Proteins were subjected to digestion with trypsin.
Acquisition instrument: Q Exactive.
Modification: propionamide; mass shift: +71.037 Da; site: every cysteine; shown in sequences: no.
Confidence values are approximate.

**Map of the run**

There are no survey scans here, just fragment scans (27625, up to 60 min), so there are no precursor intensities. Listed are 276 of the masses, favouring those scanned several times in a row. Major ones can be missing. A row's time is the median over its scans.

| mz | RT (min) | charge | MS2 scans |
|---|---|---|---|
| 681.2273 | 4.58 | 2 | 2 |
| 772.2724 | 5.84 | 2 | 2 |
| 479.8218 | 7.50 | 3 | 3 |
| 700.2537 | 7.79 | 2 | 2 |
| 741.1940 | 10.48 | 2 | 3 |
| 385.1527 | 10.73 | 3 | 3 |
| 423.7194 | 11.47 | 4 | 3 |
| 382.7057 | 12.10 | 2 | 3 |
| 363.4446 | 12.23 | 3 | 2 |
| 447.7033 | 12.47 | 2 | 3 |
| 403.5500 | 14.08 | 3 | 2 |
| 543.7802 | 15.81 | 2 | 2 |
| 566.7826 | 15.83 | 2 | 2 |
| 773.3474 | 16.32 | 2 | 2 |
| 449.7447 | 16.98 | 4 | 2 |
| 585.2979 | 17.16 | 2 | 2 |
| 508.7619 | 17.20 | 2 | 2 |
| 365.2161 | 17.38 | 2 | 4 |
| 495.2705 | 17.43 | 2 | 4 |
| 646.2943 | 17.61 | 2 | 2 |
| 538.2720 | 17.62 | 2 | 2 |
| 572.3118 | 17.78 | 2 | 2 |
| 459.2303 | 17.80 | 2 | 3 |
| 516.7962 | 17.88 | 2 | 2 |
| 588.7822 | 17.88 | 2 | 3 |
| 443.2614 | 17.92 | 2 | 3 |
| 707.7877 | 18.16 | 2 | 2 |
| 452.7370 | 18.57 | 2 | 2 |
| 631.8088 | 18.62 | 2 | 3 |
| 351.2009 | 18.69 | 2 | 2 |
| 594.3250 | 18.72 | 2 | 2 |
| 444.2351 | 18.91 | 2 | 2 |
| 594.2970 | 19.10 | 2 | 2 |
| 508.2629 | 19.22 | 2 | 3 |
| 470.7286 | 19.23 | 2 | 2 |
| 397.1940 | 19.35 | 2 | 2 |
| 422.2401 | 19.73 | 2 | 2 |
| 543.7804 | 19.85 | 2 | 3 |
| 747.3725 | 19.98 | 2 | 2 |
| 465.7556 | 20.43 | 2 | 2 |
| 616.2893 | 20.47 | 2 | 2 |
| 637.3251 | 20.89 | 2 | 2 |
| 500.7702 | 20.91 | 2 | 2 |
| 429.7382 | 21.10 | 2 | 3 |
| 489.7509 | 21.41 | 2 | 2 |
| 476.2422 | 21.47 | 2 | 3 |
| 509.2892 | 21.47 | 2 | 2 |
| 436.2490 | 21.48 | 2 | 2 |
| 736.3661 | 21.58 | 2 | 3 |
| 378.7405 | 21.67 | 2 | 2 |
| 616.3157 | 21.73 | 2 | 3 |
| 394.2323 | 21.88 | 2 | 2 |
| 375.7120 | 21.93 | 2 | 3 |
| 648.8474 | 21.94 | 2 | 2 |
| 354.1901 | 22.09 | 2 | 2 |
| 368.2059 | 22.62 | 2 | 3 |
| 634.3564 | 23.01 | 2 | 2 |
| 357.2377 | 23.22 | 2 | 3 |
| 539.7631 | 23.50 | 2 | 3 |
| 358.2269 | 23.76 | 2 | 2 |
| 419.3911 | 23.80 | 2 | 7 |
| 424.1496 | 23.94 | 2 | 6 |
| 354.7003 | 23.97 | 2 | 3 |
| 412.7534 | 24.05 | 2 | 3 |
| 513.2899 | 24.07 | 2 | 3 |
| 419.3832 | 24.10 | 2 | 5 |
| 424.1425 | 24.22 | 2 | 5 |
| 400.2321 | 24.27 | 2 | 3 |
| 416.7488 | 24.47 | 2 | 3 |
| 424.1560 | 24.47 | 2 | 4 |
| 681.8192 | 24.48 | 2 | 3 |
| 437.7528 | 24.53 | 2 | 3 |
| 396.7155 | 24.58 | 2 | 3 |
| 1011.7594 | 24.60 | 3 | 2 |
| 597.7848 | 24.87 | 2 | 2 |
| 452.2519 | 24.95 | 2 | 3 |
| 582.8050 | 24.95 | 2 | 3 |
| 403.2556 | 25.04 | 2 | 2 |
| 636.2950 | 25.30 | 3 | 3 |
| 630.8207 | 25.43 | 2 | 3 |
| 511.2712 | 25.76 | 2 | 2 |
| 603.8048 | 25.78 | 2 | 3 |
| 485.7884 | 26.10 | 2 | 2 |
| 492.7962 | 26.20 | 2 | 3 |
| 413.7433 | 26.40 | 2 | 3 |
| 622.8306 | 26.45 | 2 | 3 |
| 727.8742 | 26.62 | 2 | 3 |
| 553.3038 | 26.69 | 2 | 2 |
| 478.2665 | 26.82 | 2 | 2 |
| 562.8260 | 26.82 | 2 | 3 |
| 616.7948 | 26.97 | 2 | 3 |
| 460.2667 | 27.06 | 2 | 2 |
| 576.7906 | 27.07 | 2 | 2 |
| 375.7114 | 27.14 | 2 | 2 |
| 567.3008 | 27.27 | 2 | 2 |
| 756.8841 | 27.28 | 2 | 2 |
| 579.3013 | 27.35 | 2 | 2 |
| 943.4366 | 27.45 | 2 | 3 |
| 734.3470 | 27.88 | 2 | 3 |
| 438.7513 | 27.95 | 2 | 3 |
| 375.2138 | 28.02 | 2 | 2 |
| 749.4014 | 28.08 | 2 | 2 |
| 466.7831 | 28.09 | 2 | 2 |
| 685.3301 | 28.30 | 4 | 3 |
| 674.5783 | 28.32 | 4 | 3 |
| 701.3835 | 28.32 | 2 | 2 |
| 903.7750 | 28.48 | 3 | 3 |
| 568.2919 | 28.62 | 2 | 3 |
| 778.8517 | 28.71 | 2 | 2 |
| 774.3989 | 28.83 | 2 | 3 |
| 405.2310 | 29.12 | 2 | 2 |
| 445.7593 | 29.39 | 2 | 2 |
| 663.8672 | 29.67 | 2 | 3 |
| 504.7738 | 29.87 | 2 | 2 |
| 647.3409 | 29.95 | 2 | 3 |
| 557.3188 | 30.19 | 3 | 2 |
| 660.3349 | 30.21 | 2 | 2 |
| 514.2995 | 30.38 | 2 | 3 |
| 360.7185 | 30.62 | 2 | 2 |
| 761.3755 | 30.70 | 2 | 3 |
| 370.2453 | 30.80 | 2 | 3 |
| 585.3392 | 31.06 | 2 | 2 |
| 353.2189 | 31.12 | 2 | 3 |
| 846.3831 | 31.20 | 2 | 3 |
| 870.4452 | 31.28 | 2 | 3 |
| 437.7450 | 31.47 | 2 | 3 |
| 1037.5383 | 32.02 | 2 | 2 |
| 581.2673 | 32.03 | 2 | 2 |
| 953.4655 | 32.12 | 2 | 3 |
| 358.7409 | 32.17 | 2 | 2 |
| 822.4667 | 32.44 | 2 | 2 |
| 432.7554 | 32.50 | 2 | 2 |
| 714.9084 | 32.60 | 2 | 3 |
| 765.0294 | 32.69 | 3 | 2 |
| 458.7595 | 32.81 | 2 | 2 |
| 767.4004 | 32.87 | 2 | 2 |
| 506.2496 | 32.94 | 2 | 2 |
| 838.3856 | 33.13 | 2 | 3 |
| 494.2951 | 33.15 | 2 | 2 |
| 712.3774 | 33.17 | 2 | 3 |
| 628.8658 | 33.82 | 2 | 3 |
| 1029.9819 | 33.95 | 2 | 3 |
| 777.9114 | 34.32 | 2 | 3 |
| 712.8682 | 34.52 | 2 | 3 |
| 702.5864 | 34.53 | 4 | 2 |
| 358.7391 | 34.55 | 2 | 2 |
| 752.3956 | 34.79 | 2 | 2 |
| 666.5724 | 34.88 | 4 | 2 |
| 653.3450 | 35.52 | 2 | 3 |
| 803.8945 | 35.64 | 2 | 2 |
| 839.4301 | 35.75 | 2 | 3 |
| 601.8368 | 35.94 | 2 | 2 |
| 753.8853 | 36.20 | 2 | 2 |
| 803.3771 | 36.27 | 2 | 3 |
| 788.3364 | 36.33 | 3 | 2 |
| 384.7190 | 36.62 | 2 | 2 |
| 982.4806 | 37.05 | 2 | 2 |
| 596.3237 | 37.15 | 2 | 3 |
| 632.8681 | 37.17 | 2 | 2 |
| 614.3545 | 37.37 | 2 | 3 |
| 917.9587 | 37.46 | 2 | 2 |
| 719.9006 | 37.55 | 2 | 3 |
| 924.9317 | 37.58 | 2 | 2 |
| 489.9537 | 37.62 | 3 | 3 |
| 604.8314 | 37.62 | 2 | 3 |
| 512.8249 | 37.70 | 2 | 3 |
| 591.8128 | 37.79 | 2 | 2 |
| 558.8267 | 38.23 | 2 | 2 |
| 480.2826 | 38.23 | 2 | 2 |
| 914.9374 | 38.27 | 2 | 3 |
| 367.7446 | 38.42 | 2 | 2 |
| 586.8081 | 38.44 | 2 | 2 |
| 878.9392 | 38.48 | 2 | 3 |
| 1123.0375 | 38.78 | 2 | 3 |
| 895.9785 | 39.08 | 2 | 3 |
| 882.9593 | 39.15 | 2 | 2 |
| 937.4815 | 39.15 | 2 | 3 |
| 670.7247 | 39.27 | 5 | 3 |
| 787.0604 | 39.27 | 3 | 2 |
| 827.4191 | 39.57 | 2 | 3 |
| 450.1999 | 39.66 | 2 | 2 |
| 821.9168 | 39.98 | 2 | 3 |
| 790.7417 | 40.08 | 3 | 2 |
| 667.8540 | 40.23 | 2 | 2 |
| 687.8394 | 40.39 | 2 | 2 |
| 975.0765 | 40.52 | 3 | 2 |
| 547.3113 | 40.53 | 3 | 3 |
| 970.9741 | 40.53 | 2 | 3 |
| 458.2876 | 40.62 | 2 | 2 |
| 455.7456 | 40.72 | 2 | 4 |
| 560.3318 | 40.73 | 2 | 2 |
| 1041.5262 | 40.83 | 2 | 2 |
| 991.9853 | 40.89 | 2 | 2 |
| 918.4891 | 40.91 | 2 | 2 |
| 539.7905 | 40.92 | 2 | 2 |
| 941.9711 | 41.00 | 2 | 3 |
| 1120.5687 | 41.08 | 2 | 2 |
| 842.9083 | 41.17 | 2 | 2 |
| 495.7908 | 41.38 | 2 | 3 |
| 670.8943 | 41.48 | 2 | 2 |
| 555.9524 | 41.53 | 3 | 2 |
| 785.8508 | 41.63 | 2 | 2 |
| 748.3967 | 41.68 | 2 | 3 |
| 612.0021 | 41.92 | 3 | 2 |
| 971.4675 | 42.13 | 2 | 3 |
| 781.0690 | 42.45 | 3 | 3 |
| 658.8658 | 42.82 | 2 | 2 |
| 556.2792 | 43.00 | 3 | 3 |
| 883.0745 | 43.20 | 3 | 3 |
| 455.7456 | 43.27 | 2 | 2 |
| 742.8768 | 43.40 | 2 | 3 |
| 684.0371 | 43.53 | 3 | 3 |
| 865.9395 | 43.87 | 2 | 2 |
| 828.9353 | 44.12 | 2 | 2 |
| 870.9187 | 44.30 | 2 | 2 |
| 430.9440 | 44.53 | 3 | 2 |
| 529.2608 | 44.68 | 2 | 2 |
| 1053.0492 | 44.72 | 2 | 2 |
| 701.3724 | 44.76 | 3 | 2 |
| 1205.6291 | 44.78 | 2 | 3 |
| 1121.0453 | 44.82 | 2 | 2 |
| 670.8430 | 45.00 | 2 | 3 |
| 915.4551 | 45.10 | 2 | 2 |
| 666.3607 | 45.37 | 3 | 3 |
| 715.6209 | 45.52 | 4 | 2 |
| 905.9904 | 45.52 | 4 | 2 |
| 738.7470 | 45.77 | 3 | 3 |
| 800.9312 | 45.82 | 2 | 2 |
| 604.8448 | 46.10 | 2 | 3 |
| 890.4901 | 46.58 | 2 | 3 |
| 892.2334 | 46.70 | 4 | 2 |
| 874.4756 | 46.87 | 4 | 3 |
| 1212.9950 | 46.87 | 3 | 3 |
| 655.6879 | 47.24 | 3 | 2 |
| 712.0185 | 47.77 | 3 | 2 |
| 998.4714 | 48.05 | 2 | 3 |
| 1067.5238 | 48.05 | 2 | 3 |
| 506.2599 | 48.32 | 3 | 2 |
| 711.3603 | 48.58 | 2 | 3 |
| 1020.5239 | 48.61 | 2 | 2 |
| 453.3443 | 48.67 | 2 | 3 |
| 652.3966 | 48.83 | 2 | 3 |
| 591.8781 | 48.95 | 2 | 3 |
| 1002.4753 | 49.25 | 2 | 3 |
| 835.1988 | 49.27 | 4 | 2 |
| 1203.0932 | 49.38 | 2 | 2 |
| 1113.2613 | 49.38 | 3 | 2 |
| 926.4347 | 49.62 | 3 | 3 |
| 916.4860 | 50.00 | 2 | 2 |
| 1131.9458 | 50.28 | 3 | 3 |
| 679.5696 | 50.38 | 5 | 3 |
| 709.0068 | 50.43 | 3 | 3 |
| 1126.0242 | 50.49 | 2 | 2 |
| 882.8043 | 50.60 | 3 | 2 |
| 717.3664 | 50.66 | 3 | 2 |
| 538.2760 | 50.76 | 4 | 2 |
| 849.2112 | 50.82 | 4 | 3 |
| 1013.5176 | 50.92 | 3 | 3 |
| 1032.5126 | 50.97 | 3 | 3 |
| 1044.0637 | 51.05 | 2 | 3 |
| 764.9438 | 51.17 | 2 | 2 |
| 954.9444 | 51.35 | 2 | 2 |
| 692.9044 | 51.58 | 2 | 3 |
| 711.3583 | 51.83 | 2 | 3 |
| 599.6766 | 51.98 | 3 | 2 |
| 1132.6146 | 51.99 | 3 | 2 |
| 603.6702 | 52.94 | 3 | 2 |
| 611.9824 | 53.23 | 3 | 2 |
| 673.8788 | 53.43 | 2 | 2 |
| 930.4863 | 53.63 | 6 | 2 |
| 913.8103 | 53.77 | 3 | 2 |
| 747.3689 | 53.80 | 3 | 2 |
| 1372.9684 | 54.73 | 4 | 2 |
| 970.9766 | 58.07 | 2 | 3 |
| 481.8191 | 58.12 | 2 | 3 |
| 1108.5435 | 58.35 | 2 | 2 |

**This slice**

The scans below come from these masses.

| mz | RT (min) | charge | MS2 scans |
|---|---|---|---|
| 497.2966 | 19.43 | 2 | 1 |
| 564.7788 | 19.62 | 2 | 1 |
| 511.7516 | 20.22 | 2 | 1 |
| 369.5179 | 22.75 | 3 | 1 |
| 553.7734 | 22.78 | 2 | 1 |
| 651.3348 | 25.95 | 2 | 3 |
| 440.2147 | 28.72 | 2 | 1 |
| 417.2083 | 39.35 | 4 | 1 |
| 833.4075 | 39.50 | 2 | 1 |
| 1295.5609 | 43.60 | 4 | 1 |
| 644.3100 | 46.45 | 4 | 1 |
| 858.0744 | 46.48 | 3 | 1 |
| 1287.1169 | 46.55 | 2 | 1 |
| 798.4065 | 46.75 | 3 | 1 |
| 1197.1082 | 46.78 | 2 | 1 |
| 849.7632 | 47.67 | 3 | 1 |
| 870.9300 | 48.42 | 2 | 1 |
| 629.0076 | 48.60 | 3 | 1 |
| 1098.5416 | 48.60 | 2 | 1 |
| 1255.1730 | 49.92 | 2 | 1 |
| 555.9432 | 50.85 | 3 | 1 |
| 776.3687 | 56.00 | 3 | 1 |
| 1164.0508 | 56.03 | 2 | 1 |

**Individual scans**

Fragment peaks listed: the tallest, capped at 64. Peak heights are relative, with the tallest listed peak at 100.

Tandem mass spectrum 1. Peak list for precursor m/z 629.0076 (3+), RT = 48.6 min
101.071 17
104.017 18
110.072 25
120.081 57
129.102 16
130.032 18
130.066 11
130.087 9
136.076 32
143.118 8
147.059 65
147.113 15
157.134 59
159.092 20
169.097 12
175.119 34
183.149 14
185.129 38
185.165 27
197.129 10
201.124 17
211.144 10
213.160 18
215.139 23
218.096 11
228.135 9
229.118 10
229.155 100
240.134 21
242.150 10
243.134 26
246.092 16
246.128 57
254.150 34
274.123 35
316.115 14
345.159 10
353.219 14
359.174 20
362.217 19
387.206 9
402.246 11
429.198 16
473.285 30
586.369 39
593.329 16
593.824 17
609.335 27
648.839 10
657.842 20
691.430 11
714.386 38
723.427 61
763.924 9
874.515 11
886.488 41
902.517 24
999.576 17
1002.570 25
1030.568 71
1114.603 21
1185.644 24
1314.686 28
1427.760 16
Labelled peaks:
- y_1, 175.119
- y_3, 402.246
- y_4, 473.285
- y_5, 586.369
- y_6, 723.427
- y_6 2+, 362.217
- y_7, 886.488
- y_8, 999.576
- y_9, 1114.603
- y_10, 1185.644
- y_10 2+, 593.329
- y_11, 1314.686
- y_11 2+, 657.842
- y_12, 1427.760
- y_12 2+, 714.386
- y_13 2+, 763.924
- b_2, 185.129
- b_3, 359.174
- y_11-H2O 2+, 648.839
- a_2, 157.134
- internal-EAD, 316.115
- internal-ACV, 345.159
- internal-CVI, 387.206
- internal-IEAD, 429.198
- immonium Q, 101.071
- immonium H, 110.072
- immonium Y, 136.076
Candidate: IACVIEADLYHLAQVR (0.99)

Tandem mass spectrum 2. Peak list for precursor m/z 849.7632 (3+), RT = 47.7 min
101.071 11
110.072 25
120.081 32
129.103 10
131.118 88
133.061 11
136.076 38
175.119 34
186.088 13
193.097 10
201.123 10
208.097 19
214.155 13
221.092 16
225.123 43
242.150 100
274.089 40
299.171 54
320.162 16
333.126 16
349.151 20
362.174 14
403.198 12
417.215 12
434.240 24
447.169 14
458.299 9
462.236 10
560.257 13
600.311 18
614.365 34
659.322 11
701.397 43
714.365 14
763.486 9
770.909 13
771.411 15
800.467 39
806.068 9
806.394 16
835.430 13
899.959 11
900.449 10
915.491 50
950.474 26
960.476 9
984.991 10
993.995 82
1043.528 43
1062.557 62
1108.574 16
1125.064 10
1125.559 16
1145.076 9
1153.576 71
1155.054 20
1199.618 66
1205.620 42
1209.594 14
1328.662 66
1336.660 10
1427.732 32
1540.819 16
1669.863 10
Labelled peaks:
- y_1, 175.119
- y_5, 614.365
- y_6, 701.397
- y_7, 800.467
- y_8, 915.491
- y_9, 1062.557
- y_10, 1199.618
- y_10 2+, 600.311
- y_11, 1328.662
- y_12, 1427.732
- y_12 2+, 714.365
- y_13, 1540.819
- y_13 2+, 770.909
- y_14, 1669.863
- y_14 2+, 835.430
- y_15 2+, 899.959
- y_16 2+, 950.474
- y_17 2+, 993.995
- y_18 2+, 1043.528
- y_19 2+, 1125.064
- y_20 2+, 1153.576
- b_2, 242.150
- b_3, 299.171
- b_4, 462.236
- y_17-H2O 2+, 984.991
- b_2-NH3, 225.123
- a_2, 214.155
- a_4, 434.240
- internal-QG, 186.088
- internal-GY-CO, 193.097
- internal-GY, 221.092
- internal-GYV, 320.162
- internal-QGY, 349.151
- internal-FDV, 362.174
- immonium Q, 101.071
- immonium H, 110.072
- immonium F, 120.081
- immonium Y, 136.076
- y_13 2+ iso1, 771.411
- y_19 2+ iso1, 1125.559
Candidate: LQGYVSTEELVEHFDVSPQTIR (0.99)

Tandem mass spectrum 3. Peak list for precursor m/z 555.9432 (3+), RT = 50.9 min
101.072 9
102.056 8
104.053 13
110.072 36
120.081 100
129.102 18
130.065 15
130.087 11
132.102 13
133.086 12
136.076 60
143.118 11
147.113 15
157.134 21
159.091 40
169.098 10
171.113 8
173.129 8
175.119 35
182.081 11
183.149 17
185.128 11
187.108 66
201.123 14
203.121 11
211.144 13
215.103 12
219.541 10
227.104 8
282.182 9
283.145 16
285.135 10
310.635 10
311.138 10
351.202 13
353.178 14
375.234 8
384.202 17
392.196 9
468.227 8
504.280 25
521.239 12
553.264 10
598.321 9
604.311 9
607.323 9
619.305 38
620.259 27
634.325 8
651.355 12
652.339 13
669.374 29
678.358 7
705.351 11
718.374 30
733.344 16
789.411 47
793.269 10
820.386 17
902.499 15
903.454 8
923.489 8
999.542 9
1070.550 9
Labelled peaks:
- y_1, 147.113
- y_3, 392.196
- y_4, 521.239
- y_5, 634.325
- y_6, 705.351
- y_6 2+, 353.178
- y_7, 820.386
- b_5, 620.259
- b_5 2+, 310.635
- b_6, 733.344
- y_1-H2O, 129.102
- y_1-NH3, 130.087
- a_2, 203.121
- immonium E, 102.056
- immonium M, 104.053
- immonium H, 110.072
Candidate: MVHHDIIDAIENMK (0.99)
Likely co-fragmented peptide: QWVALAPLAVDESLR/3 at m/z 556.64, with y_1 175.119, y_3 375.234, y_4 504.280, y_5 619.305, b_6 669.374, y_6 718.374, y_7 789.411, y_8 902.499, y_9 999.542

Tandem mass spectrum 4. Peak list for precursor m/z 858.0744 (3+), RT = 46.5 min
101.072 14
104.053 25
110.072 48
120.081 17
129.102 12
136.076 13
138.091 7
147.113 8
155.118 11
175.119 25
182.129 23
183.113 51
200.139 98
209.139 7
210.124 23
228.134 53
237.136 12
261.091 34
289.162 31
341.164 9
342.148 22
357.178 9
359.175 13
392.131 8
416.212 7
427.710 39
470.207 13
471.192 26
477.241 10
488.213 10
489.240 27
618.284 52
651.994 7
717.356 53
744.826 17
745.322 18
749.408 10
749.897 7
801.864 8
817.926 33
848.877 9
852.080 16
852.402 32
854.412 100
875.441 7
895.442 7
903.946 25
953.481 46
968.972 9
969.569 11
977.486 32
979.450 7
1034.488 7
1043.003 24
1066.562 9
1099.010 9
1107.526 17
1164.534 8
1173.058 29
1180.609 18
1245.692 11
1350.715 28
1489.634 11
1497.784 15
Labelled peaks:
- y_1, 175.119
- y_2, 289.162
- y_4, 489.240
- y_5, 618.284
- y_6, 717.356
- y_7, 854.412
- y_7 2+, 427.710
- y_8, 953.481
- y_8 2+, 477.241
- y_9, 1066.562
- y_10, 1180.609
- y_12, 1350.715
- y_13, 1497.784
- y_14 2+, 817.926
- y_15 2+, 875.441
- y_16 2+, 903.946
- y_17 2+, 977.486
- y_18 2+, 1043.003
- y_19 2+, 1107.526
- b_2, 228.134
- b_3, 359.175
- b_4, 488.213
- y_16-NH3 2+, 895.442
- y_18-NH3 2+, 1034.488
- y_19-NH3 2+, 1099.010
- y_20-NH3 2+, 1164.534
- b_2-H2O, 210.124
- b_3-H2O, 341.164
- b_3-NH3, 342.148
- b_4-H2O, 470.207
- b_4-NH3, 471.192
- b_13-NH3, 1489.634
- b_13-H2O 2+, 744.826
- b_13-NH3 2+, 745.322
- b_14-NH3 2+, 801.864
- b_17-H2O 2+, 968.972
- a_1, 101.072
- a_2, 200.139
- precursor-NH3 3+, 852.402
- internal-VH-CO, 209.139
- internal-VH, 237.136
- internal-ME, 261.091
- internal-MEM, 392.131
- immonium M, 104.053
- immonium H, 110.072
- immonium F, 120.081
Candidate: QVMEMFGDHFGLNIVHVEAENR (0.99)

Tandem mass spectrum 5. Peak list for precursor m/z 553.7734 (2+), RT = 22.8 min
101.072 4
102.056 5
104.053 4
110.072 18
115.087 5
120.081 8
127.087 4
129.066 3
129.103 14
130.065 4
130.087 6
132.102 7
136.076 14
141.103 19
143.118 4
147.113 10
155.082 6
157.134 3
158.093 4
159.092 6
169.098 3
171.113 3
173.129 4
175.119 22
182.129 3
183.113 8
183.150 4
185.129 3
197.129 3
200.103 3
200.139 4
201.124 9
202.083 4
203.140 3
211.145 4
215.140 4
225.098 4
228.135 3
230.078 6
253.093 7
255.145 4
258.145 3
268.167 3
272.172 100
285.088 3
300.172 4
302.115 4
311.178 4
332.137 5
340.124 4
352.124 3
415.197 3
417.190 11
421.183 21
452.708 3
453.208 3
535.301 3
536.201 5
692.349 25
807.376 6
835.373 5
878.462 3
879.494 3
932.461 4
Labelled peaks:
- y_1, 175.119
- y_2, 272.172
- y_6, 692.349
- y_7, 807.376
- b_2, 300.172
- b_3, 415.197
- b_7, 835.373
- y_1-NH3, 158.093
- y_2-NH3, 255.145
- internal-PA-CO, 141.103
- internal-PA, 169.098
- internal-HD-CO, 225.098
- internal-HD, 253.093
- internal-WD, 302.115
- internal-DPAH, 421.183
- immonium H, 110.072
- immonium W, 159.092
Candidate: IWDPAHDPR (0.95)

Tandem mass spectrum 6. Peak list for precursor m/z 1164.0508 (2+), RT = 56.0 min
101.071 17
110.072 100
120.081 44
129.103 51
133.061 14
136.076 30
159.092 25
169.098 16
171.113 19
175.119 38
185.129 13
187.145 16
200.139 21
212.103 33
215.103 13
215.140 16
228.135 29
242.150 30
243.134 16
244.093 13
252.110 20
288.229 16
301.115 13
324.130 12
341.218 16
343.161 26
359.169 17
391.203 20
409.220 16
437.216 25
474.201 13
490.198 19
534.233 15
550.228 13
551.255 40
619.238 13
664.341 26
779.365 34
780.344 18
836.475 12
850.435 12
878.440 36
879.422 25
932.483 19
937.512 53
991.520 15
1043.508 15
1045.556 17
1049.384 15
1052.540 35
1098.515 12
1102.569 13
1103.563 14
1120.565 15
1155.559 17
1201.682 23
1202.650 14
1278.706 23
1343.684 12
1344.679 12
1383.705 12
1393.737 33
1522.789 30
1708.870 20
Labelled peaks:
- y_1, 175.119
- y_7, 836.475
- y_8, 937.512
- y_9, 1052.540
- y_11, 1278.706
- y_12, 1393.737
- y_13, 1522.789
- y_14, 1708.870
- y_18 2+, 1098.515
- b_4, 490.198
- b_5, 619.238
- b_8, 1049.384
- immonium F, 120.081
- immonium W, 159.092
Candidate: MKDDEWEDILDTNLTSVFR (0.98)

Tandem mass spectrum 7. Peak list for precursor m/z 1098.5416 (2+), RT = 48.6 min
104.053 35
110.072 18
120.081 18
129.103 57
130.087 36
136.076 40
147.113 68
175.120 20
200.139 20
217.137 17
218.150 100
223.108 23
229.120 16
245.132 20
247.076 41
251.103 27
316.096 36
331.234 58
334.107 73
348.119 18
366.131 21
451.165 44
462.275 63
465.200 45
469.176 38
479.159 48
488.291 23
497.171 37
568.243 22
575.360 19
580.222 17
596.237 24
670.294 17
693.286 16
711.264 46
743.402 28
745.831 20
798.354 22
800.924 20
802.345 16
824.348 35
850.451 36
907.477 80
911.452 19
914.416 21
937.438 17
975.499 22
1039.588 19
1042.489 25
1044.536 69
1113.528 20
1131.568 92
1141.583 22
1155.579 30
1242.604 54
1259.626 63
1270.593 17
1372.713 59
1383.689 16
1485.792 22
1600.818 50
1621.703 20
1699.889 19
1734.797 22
Labelled peaks:
- y_1, 147.113
- y_2, 218.150
- y_3, 331.234
- y_4, 462.275
- y_5, 575.360
- y_8, 850.451
- y_9, 907.477
- y_10, 1044.536
- y_11, 1131.568
- y_12, 1259.626
- y_13, 1372.713
- y_14, 1485.792
- y_14 2+, 743.402
- y_15, 1600.818
- y_16, 1699.889
- y_18 2+, 975.499
- b_2, 247.076
- b_3, 334.107
- b_4, 497.171
- b_5, 596.237
- b_6, 711.264
- b_7, 824.348
- b_8, 937.438
- b_14 2+, 745.831
- b_15, 1621.703
- b_16, 1734.797
- y_1-H2O, 129.103
- y_1-NH3, 130.087
- y_2-H2O, 200.139
- y_12-NH3, 1242.604
- b_3-H2O, 316.096
- b_4-H2O, 479.159
- b_15-H2O 2+, 802.345
- a_4, 469.176
- a_5, 568.243
- internal-MI-CO, 217.137
- internal-SY-CO, 223.108
- internal-DL, 229.120
- internal-MI, 245.132
- internal-SY, 251.103
- internal-DSY-H2O, 348.119
- internal-DSY, 366.131
- internal-DSYV, 465.200
- immonium M, 104.053
- immonium H, 110.072
- immonium Y, 136.076
Candidate: MDSYVDLLQSHGGSMIMLAK (0.90)

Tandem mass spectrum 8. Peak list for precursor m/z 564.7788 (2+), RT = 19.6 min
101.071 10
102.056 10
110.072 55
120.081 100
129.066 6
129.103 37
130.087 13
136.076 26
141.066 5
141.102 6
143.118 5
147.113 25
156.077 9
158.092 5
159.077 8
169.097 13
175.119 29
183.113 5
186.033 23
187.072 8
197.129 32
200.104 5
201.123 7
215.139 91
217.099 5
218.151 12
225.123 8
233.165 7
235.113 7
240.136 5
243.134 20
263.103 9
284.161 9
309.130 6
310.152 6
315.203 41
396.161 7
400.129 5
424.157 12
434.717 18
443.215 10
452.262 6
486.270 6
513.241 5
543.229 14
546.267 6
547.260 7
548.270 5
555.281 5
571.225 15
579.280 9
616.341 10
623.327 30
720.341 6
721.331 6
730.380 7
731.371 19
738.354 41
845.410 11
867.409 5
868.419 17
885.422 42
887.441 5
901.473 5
Labelled peaks:
- y_1, 147.113
- y_2, 218.151
- y_3, 315.203
- y_4, 452.262
- y_6, 623.327
- y_7, 738.354
- y_8, 885.422
- y_8 2+, 443.215
- b_2, 243.134
- y_1-H2O, 129.103
- y_1-NH3, 130.087
- y_2-NH3, 201.123
- y_7-H2O, 720.341
- y_7-NH3, 721.331
- y_8-H2O, 867.409
- b_2-H2O, 225.123
- a_1, 102.056
- a_2, 215.139
- internal-PA-CO, 141.102
- internal-PA, 169.097
- internal-FD, 263.103
- internal-GNH, 309.130
- internal-DGNH, 424.157
- immonium H, 110.072
- immonium F, 120.081
- y_8-H2O iso1, 868.419
Candidate: ELFDGNHPAK picked at isotope +1 (0.99)

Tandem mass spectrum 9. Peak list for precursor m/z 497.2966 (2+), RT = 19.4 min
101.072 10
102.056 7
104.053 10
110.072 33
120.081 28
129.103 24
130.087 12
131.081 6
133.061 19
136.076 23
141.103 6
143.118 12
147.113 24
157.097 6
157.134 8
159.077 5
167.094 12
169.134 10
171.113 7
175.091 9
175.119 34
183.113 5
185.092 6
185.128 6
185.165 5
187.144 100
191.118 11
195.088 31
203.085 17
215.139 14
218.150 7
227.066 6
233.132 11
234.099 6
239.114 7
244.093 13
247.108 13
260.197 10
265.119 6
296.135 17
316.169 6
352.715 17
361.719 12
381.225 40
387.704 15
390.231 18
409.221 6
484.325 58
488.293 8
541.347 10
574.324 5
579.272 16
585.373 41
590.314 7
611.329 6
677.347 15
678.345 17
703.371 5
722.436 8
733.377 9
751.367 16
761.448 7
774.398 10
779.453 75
Labelled peaks:
- y_1, 175.119
- y_4, 484.325
- y_5, 585.373
- y_6, 722.436
- y_6 2+, 361.719
- y_7, 779.453
- y_7 2+, 390.231
- b_2, 215.139
- b_4, 409.221
- y_6-H2O 2+, 352.715
- y_7-H2O, 761.448
- y_7-H2O 2+, 381.225
- a_2, 187.144
- precursor-H2O 2+, 488.293
- internal-IG-CO, 143.118
- internal-GH-CO, 167.094
- internal-IG, 171.113
- internal-GH, 195.088
- internal-HT, 239.114
- internal-GHT, 296.135
- immonium H, 110.072
Candidate: TIGHTPLVR (0.99)

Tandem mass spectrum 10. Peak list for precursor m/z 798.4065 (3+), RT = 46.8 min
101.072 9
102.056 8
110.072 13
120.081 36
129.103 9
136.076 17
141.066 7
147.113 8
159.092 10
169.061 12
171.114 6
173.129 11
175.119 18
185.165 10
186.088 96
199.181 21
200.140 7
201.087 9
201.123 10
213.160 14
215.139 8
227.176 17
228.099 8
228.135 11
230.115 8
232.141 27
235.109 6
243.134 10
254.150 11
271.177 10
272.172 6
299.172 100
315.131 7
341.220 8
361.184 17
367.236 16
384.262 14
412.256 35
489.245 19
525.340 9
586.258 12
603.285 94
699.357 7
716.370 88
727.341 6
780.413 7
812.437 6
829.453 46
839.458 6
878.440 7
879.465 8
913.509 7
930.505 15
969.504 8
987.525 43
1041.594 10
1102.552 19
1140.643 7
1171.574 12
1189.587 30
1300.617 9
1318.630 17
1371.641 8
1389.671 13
Labelled peaks:
- y_1, 175.119
- y_2, 232.141
- y_3, 361.184
- y_4, 489.245
- y_5, 603.285
- y_6, 716.370
- y_7, 829.453
- y_8, 930.505
- y_9, 987.525
- y_10, 1102.552
- y_11, 1189.587
- y_12, 1318.630
- y_13, 1389.671
- b_2, 186.088
- b_3, 299.172
- b_4, 412.256
- b_5, 525.340
- y_5-NH3, 586.258
- y_9-H2O, 969.504
- y_11-H2O, 1171.574
- y_12-H2O, 1300.617
- y_13-H2O, 1371.641
- b_2-NH3, 169.061
- b_9-H2O, 839.458
- a_3, 271.177
- a_4, 384.262
- internal-LS-CO, 173.129
- internal-LI-CO, 199.181
- internal-NL-CO, 200.140
- internal-AE, 201.087
- internal-LS, 201.123
- internal-TL, 215.139
- internal-LI, 227.176
- internal-NL, 228.135
- internal-SF, 235.109
- internal-QEG, 315.131
- internal-NLI, 341.220
- immonium Q, 101.072
- immonium E, 102.056
- immonium F, 120.081
Candidate: ANLILSSASFAESDGTLINQEGR (0.99)

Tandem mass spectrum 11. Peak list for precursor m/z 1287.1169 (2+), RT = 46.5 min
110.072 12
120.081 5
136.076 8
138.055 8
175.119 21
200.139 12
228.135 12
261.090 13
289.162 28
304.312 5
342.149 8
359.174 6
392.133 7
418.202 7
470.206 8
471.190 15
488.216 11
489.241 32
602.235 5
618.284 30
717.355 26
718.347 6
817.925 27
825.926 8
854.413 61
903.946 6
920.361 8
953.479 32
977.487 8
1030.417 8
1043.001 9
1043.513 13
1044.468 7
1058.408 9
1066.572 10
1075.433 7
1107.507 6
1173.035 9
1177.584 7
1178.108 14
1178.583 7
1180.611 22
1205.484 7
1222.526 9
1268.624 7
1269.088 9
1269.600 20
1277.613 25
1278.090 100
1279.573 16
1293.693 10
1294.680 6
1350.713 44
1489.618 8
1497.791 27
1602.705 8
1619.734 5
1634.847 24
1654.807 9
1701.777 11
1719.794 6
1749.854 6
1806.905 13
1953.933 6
Labelled peaks:
- y_1, 175.119
- y_2, 289.162
- y_3, 418.202
- y_4, 489.241
- y_5, 618.284
- y_6, 717.355
- y_7, 854.413
- y_8, 953.479
- y_9, 1066.572
- y_10, 1180.611
- y_11, 1293.693
- y_12, 1350.713
- y_13, 1497.791
- y_14, 1634.847
- y_14 2+, 817.925
- y_15, 1749.854
- y_16, 1806.905
- y_16 2+, 903.946
- y_17, 1953.933
- y_17 2+, 977.487
- y_18 2+, 1043.001
- y_19 2+, 1107.507
- y_20 2+, 1173.035
- b_2, 228.135
- b_3, 359.174
- b_4, 488.216
- b_9, 1075.433
- b_14, 1619.734
- b_3-NH3, 342.149
- b_4-H2O, 470.206
- b_4-NH3, 471.190
- b_5-NH3, 602.235
- b_8-H2O, 920.361
- b_9-NH3, 1058.408
- b_10-NH3, 1205.484
- b_13-NH3, 1489.618
- b_14-NH3, 1602.705
- b_15-NH3, 1701.777
- a_2, 200.139
- precursor-H2O 2+, 1277.613
- precursor-NH3 2+, 1278.090
- internal-ME, 261.090
- internal-MEM, 392.133
- immonium H, 110.072
- immonium F, 120.081
Candidate: QVMEMFGDHFGLNIVHVEAENR picked at isotope +1 (0.99)

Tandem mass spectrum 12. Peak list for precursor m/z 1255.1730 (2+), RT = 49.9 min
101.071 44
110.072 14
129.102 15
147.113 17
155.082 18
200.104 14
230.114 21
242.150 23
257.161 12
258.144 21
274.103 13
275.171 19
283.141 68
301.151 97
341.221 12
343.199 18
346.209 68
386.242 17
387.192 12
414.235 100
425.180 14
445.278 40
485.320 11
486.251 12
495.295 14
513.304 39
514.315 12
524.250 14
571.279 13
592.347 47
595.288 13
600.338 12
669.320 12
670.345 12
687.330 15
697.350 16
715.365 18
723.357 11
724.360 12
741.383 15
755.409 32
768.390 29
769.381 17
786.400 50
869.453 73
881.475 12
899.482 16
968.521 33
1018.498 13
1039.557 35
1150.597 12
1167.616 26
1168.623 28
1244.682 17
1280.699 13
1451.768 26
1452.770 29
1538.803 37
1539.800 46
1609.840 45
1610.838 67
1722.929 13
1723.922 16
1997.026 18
Labelled peaks:
- y_1, 147.113
- y_2, 275.171
- y_3, 346.209
- y_4, 445.278
- y_5, 592.347
- y_6, 755.409
- y_7, 869.453
- y_8, 968.521
- y_9, 1039.557
- y_10, 1167.616
- y_11, 1280.699
- y_13, 1451.768
- y_14, 1538.803
- y_15, 1609.840
- y_16, 1722.929
- y_22 2+, 1168.623
- b_3, 301.151
- b_4, 414.235
- b_5, 513.304
- b_6, 600.338
- b_7, 715.365
- b_8, 786.400
- b_9, 899.482
- y_1-H2O, 129.102
- y_2-H2O, 257.161
- y_2-NH3, 258.144
- y_10-NH3, 1150.597
- b_2-H2O, 155.082
- b_3-H2O, 283.141
- b_5-H2O, 495.295
- b_7-H2O, 697.350
- b_8-H2O, 768.390
- b_8-NH3, 769.381
- b_9-H2O, 881.475
- a_4, 386.242
- internal-QA, 200.104
- internal-TQ, 230.114
- internal-QL, 242.150
- internal-SDA, 274.103
- internal-QLV, 341.221
- internal-TQL, 343.199
- internal-NYF, 425.180
- internal-VNYF, 524.250
- immonium Q, 101.071
- y_13 iso1, 1452.770
- y_14 iso1, 1539.800
- y_15 iso1, 1610.838
- y_16 iso1, 1723.922
Candidate: ATQLVSDAIASGNIQAVNYFVAQK picked at isotope +1 (0.90)

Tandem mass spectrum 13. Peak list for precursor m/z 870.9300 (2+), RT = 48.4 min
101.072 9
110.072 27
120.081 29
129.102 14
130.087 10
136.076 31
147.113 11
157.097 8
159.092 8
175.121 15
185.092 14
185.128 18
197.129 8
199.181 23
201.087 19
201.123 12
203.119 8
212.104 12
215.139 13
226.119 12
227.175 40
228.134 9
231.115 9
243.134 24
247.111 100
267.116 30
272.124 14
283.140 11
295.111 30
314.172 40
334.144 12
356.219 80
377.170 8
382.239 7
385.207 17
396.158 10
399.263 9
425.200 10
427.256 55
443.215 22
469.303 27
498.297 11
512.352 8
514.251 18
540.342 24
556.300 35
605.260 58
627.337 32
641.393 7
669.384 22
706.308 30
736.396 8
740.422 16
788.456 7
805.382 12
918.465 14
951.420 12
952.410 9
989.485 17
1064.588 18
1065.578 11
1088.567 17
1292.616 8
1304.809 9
Labelled peaks:
- y_1, 147.113
- y_3, 377.170
- y_5, 605.260
- y_6, 706.308
- y_7, 805.382
- y_8, 918.465
- y_9, 989.485
- y_10, 1088.567
- b_2, 295.111
- b_3, 396.158
- y_1-H2O, 129.102
- y_1-NH3, 130.087
- b_2-CH4SO, 231.115
- a_2, 267.116
- immonium F, 120.081
Candidate: M[Oxidation]FTGSIVALVTPMDDK (0.99)

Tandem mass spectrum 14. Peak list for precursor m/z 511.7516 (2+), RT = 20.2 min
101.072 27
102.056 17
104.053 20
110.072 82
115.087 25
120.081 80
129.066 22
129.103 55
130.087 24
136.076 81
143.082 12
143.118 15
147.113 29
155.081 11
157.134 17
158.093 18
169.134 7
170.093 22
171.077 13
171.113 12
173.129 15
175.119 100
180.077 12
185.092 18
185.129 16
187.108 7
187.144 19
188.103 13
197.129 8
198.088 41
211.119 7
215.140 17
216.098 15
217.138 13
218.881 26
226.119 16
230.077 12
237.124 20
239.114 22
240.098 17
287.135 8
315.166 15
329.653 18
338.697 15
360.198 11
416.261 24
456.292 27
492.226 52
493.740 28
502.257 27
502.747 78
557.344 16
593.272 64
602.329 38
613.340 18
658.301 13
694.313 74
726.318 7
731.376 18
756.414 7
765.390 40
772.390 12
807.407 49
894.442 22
Labelled peaks:
- y_1, 175.119
- y_4, 492.226
- y_5, 593.272
- y_6, 694.313
- y_7, 807.407
- y_8, 894.442
- b_2, 216.098
- y_1-NH3, 158.093
- y_2-NH3, 287.135
- b_2-H2O, 198.088
- a_1, 101.072
- a_2, 188.103
- precursor-H2O 2+, 502.747
- immonium E, 102.056
- immonium M, 104.053
Candidate: QSLTTGMER (0.99)

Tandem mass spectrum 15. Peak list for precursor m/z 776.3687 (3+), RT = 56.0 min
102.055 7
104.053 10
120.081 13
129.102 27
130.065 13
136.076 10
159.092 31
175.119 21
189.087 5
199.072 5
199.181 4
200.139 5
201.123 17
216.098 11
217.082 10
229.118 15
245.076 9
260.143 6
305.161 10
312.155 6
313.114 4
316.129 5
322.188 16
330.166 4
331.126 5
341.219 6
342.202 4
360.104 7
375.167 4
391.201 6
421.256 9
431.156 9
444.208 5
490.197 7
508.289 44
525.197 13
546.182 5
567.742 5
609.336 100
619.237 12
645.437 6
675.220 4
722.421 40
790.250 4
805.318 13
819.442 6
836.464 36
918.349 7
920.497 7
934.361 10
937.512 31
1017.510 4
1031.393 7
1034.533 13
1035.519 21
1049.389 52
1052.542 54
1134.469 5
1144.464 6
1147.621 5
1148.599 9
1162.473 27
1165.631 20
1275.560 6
Same neutral mass as scan 6, at another charge and at about the same time. Recurring here: that scan's b_4, b_5, b_8, y_1, y_7, y_8 and y_9.
Labelled peaks:
- y_1, 175.119
- y_2, 322.188
- y_3, 421.256
- y_4, 508.289
- y_5, 609.336
- y_6, 722.421
- y_7, 836.464
- y_8, 937.512
- y_9, 1052.542
- y_10, 1165.631
- b_2, 260.143
- b_3, 375.167
- b_4, 490.197
- b_5, 619.237
- b_6, 805.318
- b_7, 934.361
- b_8, 1049.389
- b_8 2+, 525.197
- b_9, 1162.473
- b_10, 1275.560
- y_2-NH3, 305.161
- y_7-NH3, 819.442
- y_9-H2O, 1034.533
- y_9-NH3, 1035.519
- y_10-H2O, 1147.621
- y_10-NH3, 1148.599
- b_9-H2O, 1144.464
- internal-TS, 189.087
- internal-DT-H2O, 199.072
- internal-DI-CO, 201.123
- internal-TN, 216.098
- internal-DT, 217.082
- internal-DI, 229.118
- internal-DE, 245.076
- internal-LDT-H2O, 312.155
- internal-DTN-H2O, 313.114
- internal-EW, 316.129
- internal-LDT, 330.166
- internal-DTN, 331.126
- internal-DIL, 342.202
- internal-DDE, 360.104
- internal-DEW, 431.156
- internal-LDTN, 444.208
- internal-DDEW, 546.182
- immonium E, 102.055
- immonium M, 104.053
- immonium F, 120.081
- immonium W, 159.092
Candidate: MKDDEWEDILDTNLTSVFR (0.98)

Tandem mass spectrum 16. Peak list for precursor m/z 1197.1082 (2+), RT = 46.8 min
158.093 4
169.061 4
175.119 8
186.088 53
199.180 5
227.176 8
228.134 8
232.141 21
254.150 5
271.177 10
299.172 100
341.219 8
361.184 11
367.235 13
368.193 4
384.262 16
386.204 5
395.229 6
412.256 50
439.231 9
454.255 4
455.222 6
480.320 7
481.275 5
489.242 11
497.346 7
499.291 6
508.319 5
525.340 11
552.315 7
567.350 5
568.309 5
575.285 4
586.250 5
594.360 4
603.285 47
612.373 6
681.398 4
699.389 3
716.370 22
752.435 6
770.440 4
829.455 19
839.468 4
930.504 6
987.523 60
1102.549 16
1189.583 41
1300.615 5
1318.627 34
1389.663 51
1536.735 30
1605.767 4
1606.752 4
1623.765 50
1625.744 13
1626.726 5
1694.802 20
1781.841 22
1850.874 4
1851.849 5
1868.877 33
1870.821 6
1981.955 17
The same neutral mass as scan 10, in a different charge state and at about the same time. Shared peaks include scan 10's y_6, y_7, y_8, y_9, y_10, y_11, y_12 and y_13.
Labelled peaks:
- y_1, 175.119
- y_2, 232.141
- y_3, 361.184
- y_4, 489.242
- y_5, 603.285
- y_6, 716.370
- y_7, 829.455
- y_8, 930.504
- y_9, 987.523
- y_10, 1102.549
- y_11, 1189.583
- y_12, 1318.627
- y_13, 1389.663
- y_14, 1536.735
- y_15, 1623.765
- y_16, 1694.802
- y_17, 1781.841
- y_18, 1868.877
- y_19, 1981.955
- b_2, 186.088
- b_3, 299.172
- b_4, 412.256
- b_5, 525.340
- b_6, 612.373
- b_8, 770.440
- y_12-H2O, 1300.615
- y_15-H2O, 1605.767
- y_15-NH3, 1606.752
- y_18-NH3, 1851.849
- b_2-NH3, 169.061
- b_4-NH3, 395.229
- b_5-NH3, 508.319
- b_6-H2O, 594.360
- b_7-H2O, 681.398
- b_8-H2O, 752.435
- b_9-H2O, 839.468
- a_2, 158.093
- a_3, 271.177
- a_4, 384.262
- a_5, 497.346
- internal-LI-CO, 199.180
- internal-LI, 227.176
- internal-NL, 228.134
- internal-NLI, 341.219
Candidate: ANLILSSASFAESDGTLINQEGR (0.99)

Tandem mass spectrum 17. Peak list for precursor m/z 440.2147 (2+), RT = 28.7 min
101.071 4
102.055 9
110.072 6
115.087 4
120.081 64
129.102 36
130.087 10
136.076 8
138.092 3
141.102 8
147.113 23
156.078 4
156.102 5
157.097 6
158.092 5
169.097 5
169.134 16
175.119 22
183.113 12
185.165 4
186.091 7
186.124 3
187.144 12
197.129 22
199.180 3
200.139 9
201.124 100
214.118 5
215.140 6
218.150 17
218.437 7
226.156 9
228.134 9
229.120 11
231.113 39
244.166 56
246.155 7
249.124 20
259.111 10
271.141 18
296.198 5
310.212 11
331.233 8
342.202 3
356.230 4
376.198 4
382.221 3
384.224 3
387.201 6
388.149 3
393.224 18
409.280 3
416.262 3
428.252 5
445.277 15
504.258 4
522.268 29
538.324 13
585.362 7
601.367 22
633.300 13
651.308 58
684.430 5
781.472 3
Labelled peaks:
- y_1, 175.119
- y_2, 246.155
- y_3, 393.224
- y_4, 522.268
- y_5, 651.308
- b_2, 229.120
- y_1-NH3, 158.092
- y_3-NH3, 376.198
- y_4-H2O, 504.258
- y_5-H2O, 633.300
- a_2, 201.124
- immonium E, 102.055
- immonium F, 120.081
Candidate: DLEEFAR (0.85)
Likely co-fragmented peptide: VPVLIDPK/2 at m/z 440.78, with y_1 147.113, b_2 197.129, y_2 244.166, b_3 296.198, b_4 409.280, y_5 585.362, y_6 684.430

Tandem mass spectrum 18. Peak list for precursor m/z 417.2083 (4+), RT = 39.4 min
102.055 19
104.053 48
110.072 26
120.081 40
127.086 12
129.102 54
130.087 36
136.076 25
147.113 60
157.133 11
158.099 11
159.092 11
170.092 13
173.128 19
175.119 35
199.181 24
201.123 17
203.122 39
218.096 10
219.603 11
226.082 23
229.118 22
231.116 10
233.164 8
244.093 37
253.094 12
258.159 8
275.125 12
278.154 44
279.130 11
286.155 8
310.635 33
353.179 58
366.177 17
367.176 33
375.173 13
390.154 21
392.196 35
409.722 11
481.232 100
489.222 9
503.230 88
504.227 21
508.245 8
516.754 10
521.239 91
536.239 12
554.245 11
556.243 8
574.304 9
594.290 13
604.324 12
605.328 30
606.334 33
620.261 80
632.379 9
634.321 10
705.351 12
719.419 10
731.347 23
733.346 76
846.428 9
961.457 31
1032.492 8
The same neutral mass as scan 3, in a different charge state, but 12 min earlier. Recurring here: that scan's b_5, b_5 2+, b_6, y_1, y_3, y_4 and y_5.
Labelled peaks:
- y_1, 147.113
- y_2, 278.154
- y_3, 392.196
- y_4, 521.239
- y_5, 634.321
- b_2, 231.116
- b_5, 620.261
- b_5 2+, 310.635
- b_6, 733.346
- b_6 2+, 367.176
- b_7, 846.428
- b_8, 961.457
- b_8 2+, 481.232
- b_9, 1032.492
- b_9 2+, 516.754
- y_1-H2O, 129.102
- y_1-NH3, 130.087
- y_3-NH3, 375.173
- y_4-H2O, 503.230
- a_2, 203.122
- a_6, 705.351
- internal-DI-CO, 201.123
- internal-EN-H2O, 226.082
- internal-DI, 229.118
- internal-EN, 244.093
- internal-HD, 253.094
- internal-HH, 275.125
- internal-HDI, 366.177
- internal-HHD, 390.154
- internal-VHHD, 489.222
- immonium E, 102.055
- immonium M, 104.053
- immonium H, 110.072
Candidate: MVHHDIIDAIENMK (0.99)

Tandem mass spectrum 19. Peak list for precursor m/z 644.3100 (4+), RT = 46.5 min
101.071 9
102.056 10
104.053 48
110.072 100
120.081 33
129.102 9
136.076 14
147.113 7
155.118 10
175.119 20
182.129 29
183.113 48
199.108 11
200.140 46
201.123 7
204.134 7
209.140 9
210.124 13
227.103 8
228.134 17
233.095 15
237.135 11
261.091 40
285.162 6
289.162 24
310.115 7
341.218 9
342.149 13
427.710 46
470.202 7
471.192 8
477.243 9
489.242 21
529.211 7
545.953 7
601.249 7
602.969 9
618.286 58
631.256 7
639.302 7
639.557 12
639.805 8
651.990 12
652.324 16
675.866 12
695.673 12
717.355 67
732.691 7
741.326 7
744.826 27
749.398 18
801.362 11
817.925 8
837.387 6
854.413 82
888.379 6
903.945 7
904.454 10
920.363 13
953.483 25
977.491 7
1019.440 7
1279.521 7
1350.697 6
Labelled peaks:
- y_1, 175.119
- y_2, 289.162
- y_4, 489.242
- y_5, 618.286
- y_6, 717.355
- y_7, 854.413
- y_7 2+, 427.710
- y_8, 953.483
- y_8 2+, 477.243
- y_12 2+, 675.866
- y_13 2+, 749.398
- y_14 2+, 817.925
- y_16 2+, 903.945
- y_16 3+, 602.969
- y_17 2+, 977.491
- y_17 3+, 651.990
- y_18 3+, 695.673
- b_2, 228.134
- b_11, 1279.521
- y_7-NH3, 837.387
- b_2-H2O, 210.124
- b_3-NH3, 342.149
- b_4-H2O, 470.202
- b_4-NH3, 471.192
- b_5-H2O, 601.249
- b_8-H2O, 920.363
- b_9-H2O 2+, 529.211
- b_11-H2O 2+, 631.256
- b_13-H2O 2+, 744.826
- b_14-H2O 2+, 801.362
- a_1, 101.071
- a_2, 200.140
- precursor-H2O 4+, 639.302
- precursor-NH3 4+, 639.557
- internal-VH-CO, 209.140
- internal-ME-CO, 233.095
- internal-VH, 237.135
- internal-ME, 261.091
- internal-GDH, 310.115
- internal-LNI, 341.218
- immonium E, 102.056
- immonium M, 104.053
- immonium H, 110.072
- immonium F, 120.081
- precursor-NH3 4+ iso1, 639.805
- y_17 3+ iso1, 652.324
- y_16 2+ iso1, 904.454
Candidate: QVMEMFGDHFGLNIVHVEAENR picked at isotope +2 (0.99)

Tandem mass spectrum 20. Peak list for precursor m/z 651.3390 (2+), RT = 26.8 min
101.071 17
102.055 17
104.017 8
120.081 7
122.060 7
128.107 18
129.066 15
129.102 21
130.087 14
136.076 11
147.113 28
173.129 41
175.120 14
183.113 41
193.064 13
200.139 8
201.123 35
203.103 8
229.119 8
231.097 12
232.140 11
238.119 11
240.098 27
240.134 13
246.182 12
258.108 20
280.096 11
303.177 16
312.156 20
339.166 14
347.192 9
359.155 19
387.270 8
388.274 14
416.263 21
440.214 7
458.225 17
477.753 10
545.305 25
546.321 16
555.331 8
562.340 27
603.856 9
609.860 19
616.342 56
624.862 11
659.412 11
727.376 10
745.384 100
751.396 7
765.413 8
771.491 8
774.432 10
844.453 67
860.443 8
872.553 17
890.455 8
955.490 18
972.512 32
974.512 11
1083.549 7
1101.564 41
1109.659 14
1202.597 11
Labelled peaks:
- y_1, 175.120
- y_2, 232.140
- y_3, 303.177
- y_4, 416.263
- y_5, 545.305
- y_6, 616.342
- y_7, 745.384
- y_8, 844.453
- y_9, 972.512
- y_10, 1101.564
- y_11, 1202.597
- b_2, 201.123
- b_4, 458.225
- y_7-H2O, 727.376
- y_9-NH3, 955.490
- y_9-H2O 2+, 477.753
- y_10-H2O, 1083.549
- b_2-H2O, 183.113
- b_3-H2O, 312.156
- b_4-H2O, 440.214
- a_2, 173.129
- internal-AG, 129.066
- internal-TE-CO, 203.103
- internal-VE, 229.119
- internal-TE, 231.097
- internal-EQ-H2O, 240.098
- internal-EQ, 258.108
- internal-TEQ, 359.155
- immonium Q, 101.071
- immonium E, 102.055
Candidate: VTEQVEAELAGR (0.99)

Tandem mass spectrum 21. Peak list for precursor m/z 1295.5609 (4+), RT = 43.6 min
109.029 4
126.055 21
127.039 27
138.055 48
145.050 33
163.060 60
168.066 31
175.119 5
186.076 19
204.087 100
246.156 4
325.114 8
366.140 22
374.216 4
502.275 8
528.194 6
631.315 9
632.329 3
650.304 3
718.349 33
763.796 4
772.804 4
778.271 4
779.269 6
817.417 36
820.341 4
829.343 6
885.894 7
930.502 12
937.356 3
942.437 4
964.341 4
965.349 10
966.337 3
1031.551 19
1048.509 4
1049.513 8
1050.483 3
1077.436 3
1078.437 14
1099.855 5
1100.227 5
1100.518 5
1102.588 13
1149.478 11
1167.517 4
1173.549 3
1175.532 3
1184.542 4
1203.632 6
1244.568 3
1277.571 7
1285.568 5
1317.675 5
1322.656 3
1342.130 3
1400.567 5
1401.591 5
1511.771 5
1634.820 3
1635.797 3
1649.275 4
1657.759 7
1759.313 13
Labelled peaks: none
Candidate: no confident match

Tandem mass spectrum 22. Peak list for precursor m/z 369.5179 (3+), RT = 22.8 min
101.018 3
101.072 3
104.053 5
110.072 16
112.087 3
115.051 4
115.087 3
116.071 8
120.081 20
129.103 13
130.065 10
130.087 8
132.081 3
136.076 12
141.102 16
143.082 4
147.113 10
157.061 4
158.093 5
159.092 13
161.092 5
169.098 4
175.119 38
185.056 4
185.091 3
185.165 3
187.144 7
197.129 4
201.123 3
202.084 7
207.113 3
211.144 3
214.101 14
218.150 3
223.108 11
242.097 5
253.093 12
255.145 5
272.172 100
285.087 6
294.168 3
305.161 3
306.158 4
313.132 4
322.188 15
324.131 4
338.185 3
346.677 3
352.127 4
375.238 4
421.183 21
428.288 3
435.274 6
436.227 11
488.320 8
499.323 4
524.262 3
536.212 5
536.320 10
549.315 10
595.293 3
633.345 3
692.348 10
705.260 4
The same neutral mass as scan 5, at another charge and at about the same time. Recurring here: that scan's y_1, y_2 and y_6.
Labelled peaks:
- y_1, 175.119
- y_2, 272.172
- y_4, 524.262
- y_5, 595.293
- y_6, 692.348
- y_6 2+, 346.677
- y_1-NH3, 158.093
- y_2-NH3, 255.145
- internal-PAH, 306.158
- internal-AHD, 324.131
- internal-DPAH, 421.183
- immonium H, 110.072
- immonium R-NH3, 112.087
- immonium W, 159.092
Candidate: IWDPAHDPR (0.99)

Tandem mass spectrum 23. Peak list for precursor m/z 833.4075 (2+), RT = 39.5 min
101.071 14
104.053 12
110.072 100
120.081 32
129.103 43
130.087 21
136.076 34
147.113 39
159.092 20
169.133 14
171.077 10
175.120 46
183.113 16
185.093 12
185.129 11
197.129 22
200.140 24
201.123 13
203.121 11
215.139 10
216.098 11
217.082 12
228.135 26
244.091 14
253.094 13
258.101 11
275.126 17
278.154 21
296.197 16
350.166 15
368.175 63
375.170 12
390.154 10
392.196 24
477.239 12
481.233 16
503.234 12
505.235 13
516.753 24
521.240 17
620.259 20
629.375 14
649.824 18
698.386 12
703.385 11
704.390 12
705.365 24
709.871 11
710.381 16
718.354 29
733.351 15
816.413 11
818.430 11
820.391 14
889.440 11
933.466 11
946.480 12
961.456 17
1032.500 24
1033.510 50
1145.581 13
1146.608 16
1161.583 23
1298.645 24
The same neutral mass as scan 18, in a different charge state and at about the same time. Recurring here: that scan's b_8, b_8 2+, b_9, b_9 2+, y_1, y_2, y_3 and y_4.
Labelled peaks:
- y_1, 147.113
- y_2, 278.154
- y_3, 392.196
- y_4, 521.240
- y_6, 705.365
- y_7, 820.391
- y_8, 933.466
- y_10, 1161.583
- y_11, 1298.645
- y_11 2+, 649.824
- y_12 2+, 718.354
- b_3, 368.175
- b_4, 505.235
- b_5, 620.259
- b_6, 733.351
- b_8, 961.456
- b_8 2+, 481.233
- b_9, 1032.500
- b_9 2+, 516.753
- b_10, 1145.581
- y_1-H2O, 129.103
- y_1-NH3, 130.087
- y_3-NH3, 375.170
- y_4-H2O, 503.234
- b_3-H2O, 350.166
- a_2, 203.121
- a_4, 477.239
- internal-AI, 185.129
- internal-HD, 253.094
- internal-HH, 275.126
- internal-HHD, 390.154
- immonium M, 104.053
- immonium H, 110.072
Candidate: MVHHDIIDAIENMK (0.99)

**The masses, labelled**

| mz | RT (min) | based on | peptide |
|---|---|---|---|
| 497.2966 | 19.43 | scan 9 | TIGHTPLVR |
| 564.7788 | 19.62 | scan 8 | ELFDGNHPAK picked at isotope +1 |
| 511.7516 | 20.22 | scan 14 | QSLTTGMER |
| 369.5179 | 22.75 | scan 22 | IWDPAHDPR |
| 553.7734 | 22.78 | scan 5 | IWDPAHDPR |
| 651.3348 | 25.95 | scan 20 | VTEQVEAELAGR |
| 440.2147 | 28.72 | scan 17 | DLEEFAR |
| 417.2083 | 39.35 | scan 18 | MVHHDIIDAIENMK |
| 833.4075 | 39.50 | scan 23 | MVHHDIIDAIENMK |
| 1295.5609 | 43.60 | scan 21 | unknown |
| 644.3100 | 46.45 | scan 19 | QVMEMFGDHFGLNIVHVEAENR picked at isotope +2 |
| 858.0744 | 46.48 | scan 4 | QVMEMFGDHFGLNIVHVEAENR |
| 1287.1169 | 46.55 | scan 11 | QVMEMFGDHFGLNIVHVEAENR picked at isotope +1 |
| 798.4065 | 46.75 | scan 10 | ANLILSSASFAESDGTLINQEGR |
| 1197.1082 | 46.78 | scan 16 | ANLILSSASFAESDGTLINQEGR |
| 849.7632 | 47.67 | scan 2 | LQGYVSTEELVEHFDVSPQTIR |
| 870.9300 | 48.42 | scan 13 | M[Oxidation]FTGSIVALVTPMDDK |
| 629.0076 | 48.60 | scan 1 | IACVIEADLYHLAQVR |
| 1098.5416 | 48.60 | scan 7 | MDSYVDLLQSHGGSMIMLAK |
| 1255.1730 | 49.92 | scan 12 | ATQLVSDAIASGNIQAVNYFVAQK picked at isotope +1 |
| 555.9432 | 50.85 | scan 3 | MVHHDIIDAIENMK |
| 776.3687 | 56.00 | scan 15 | MKDDEWEDILDTNLTSVFR |
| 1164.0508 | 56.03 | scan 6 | MKDDEWEDILDTNLTSVFR |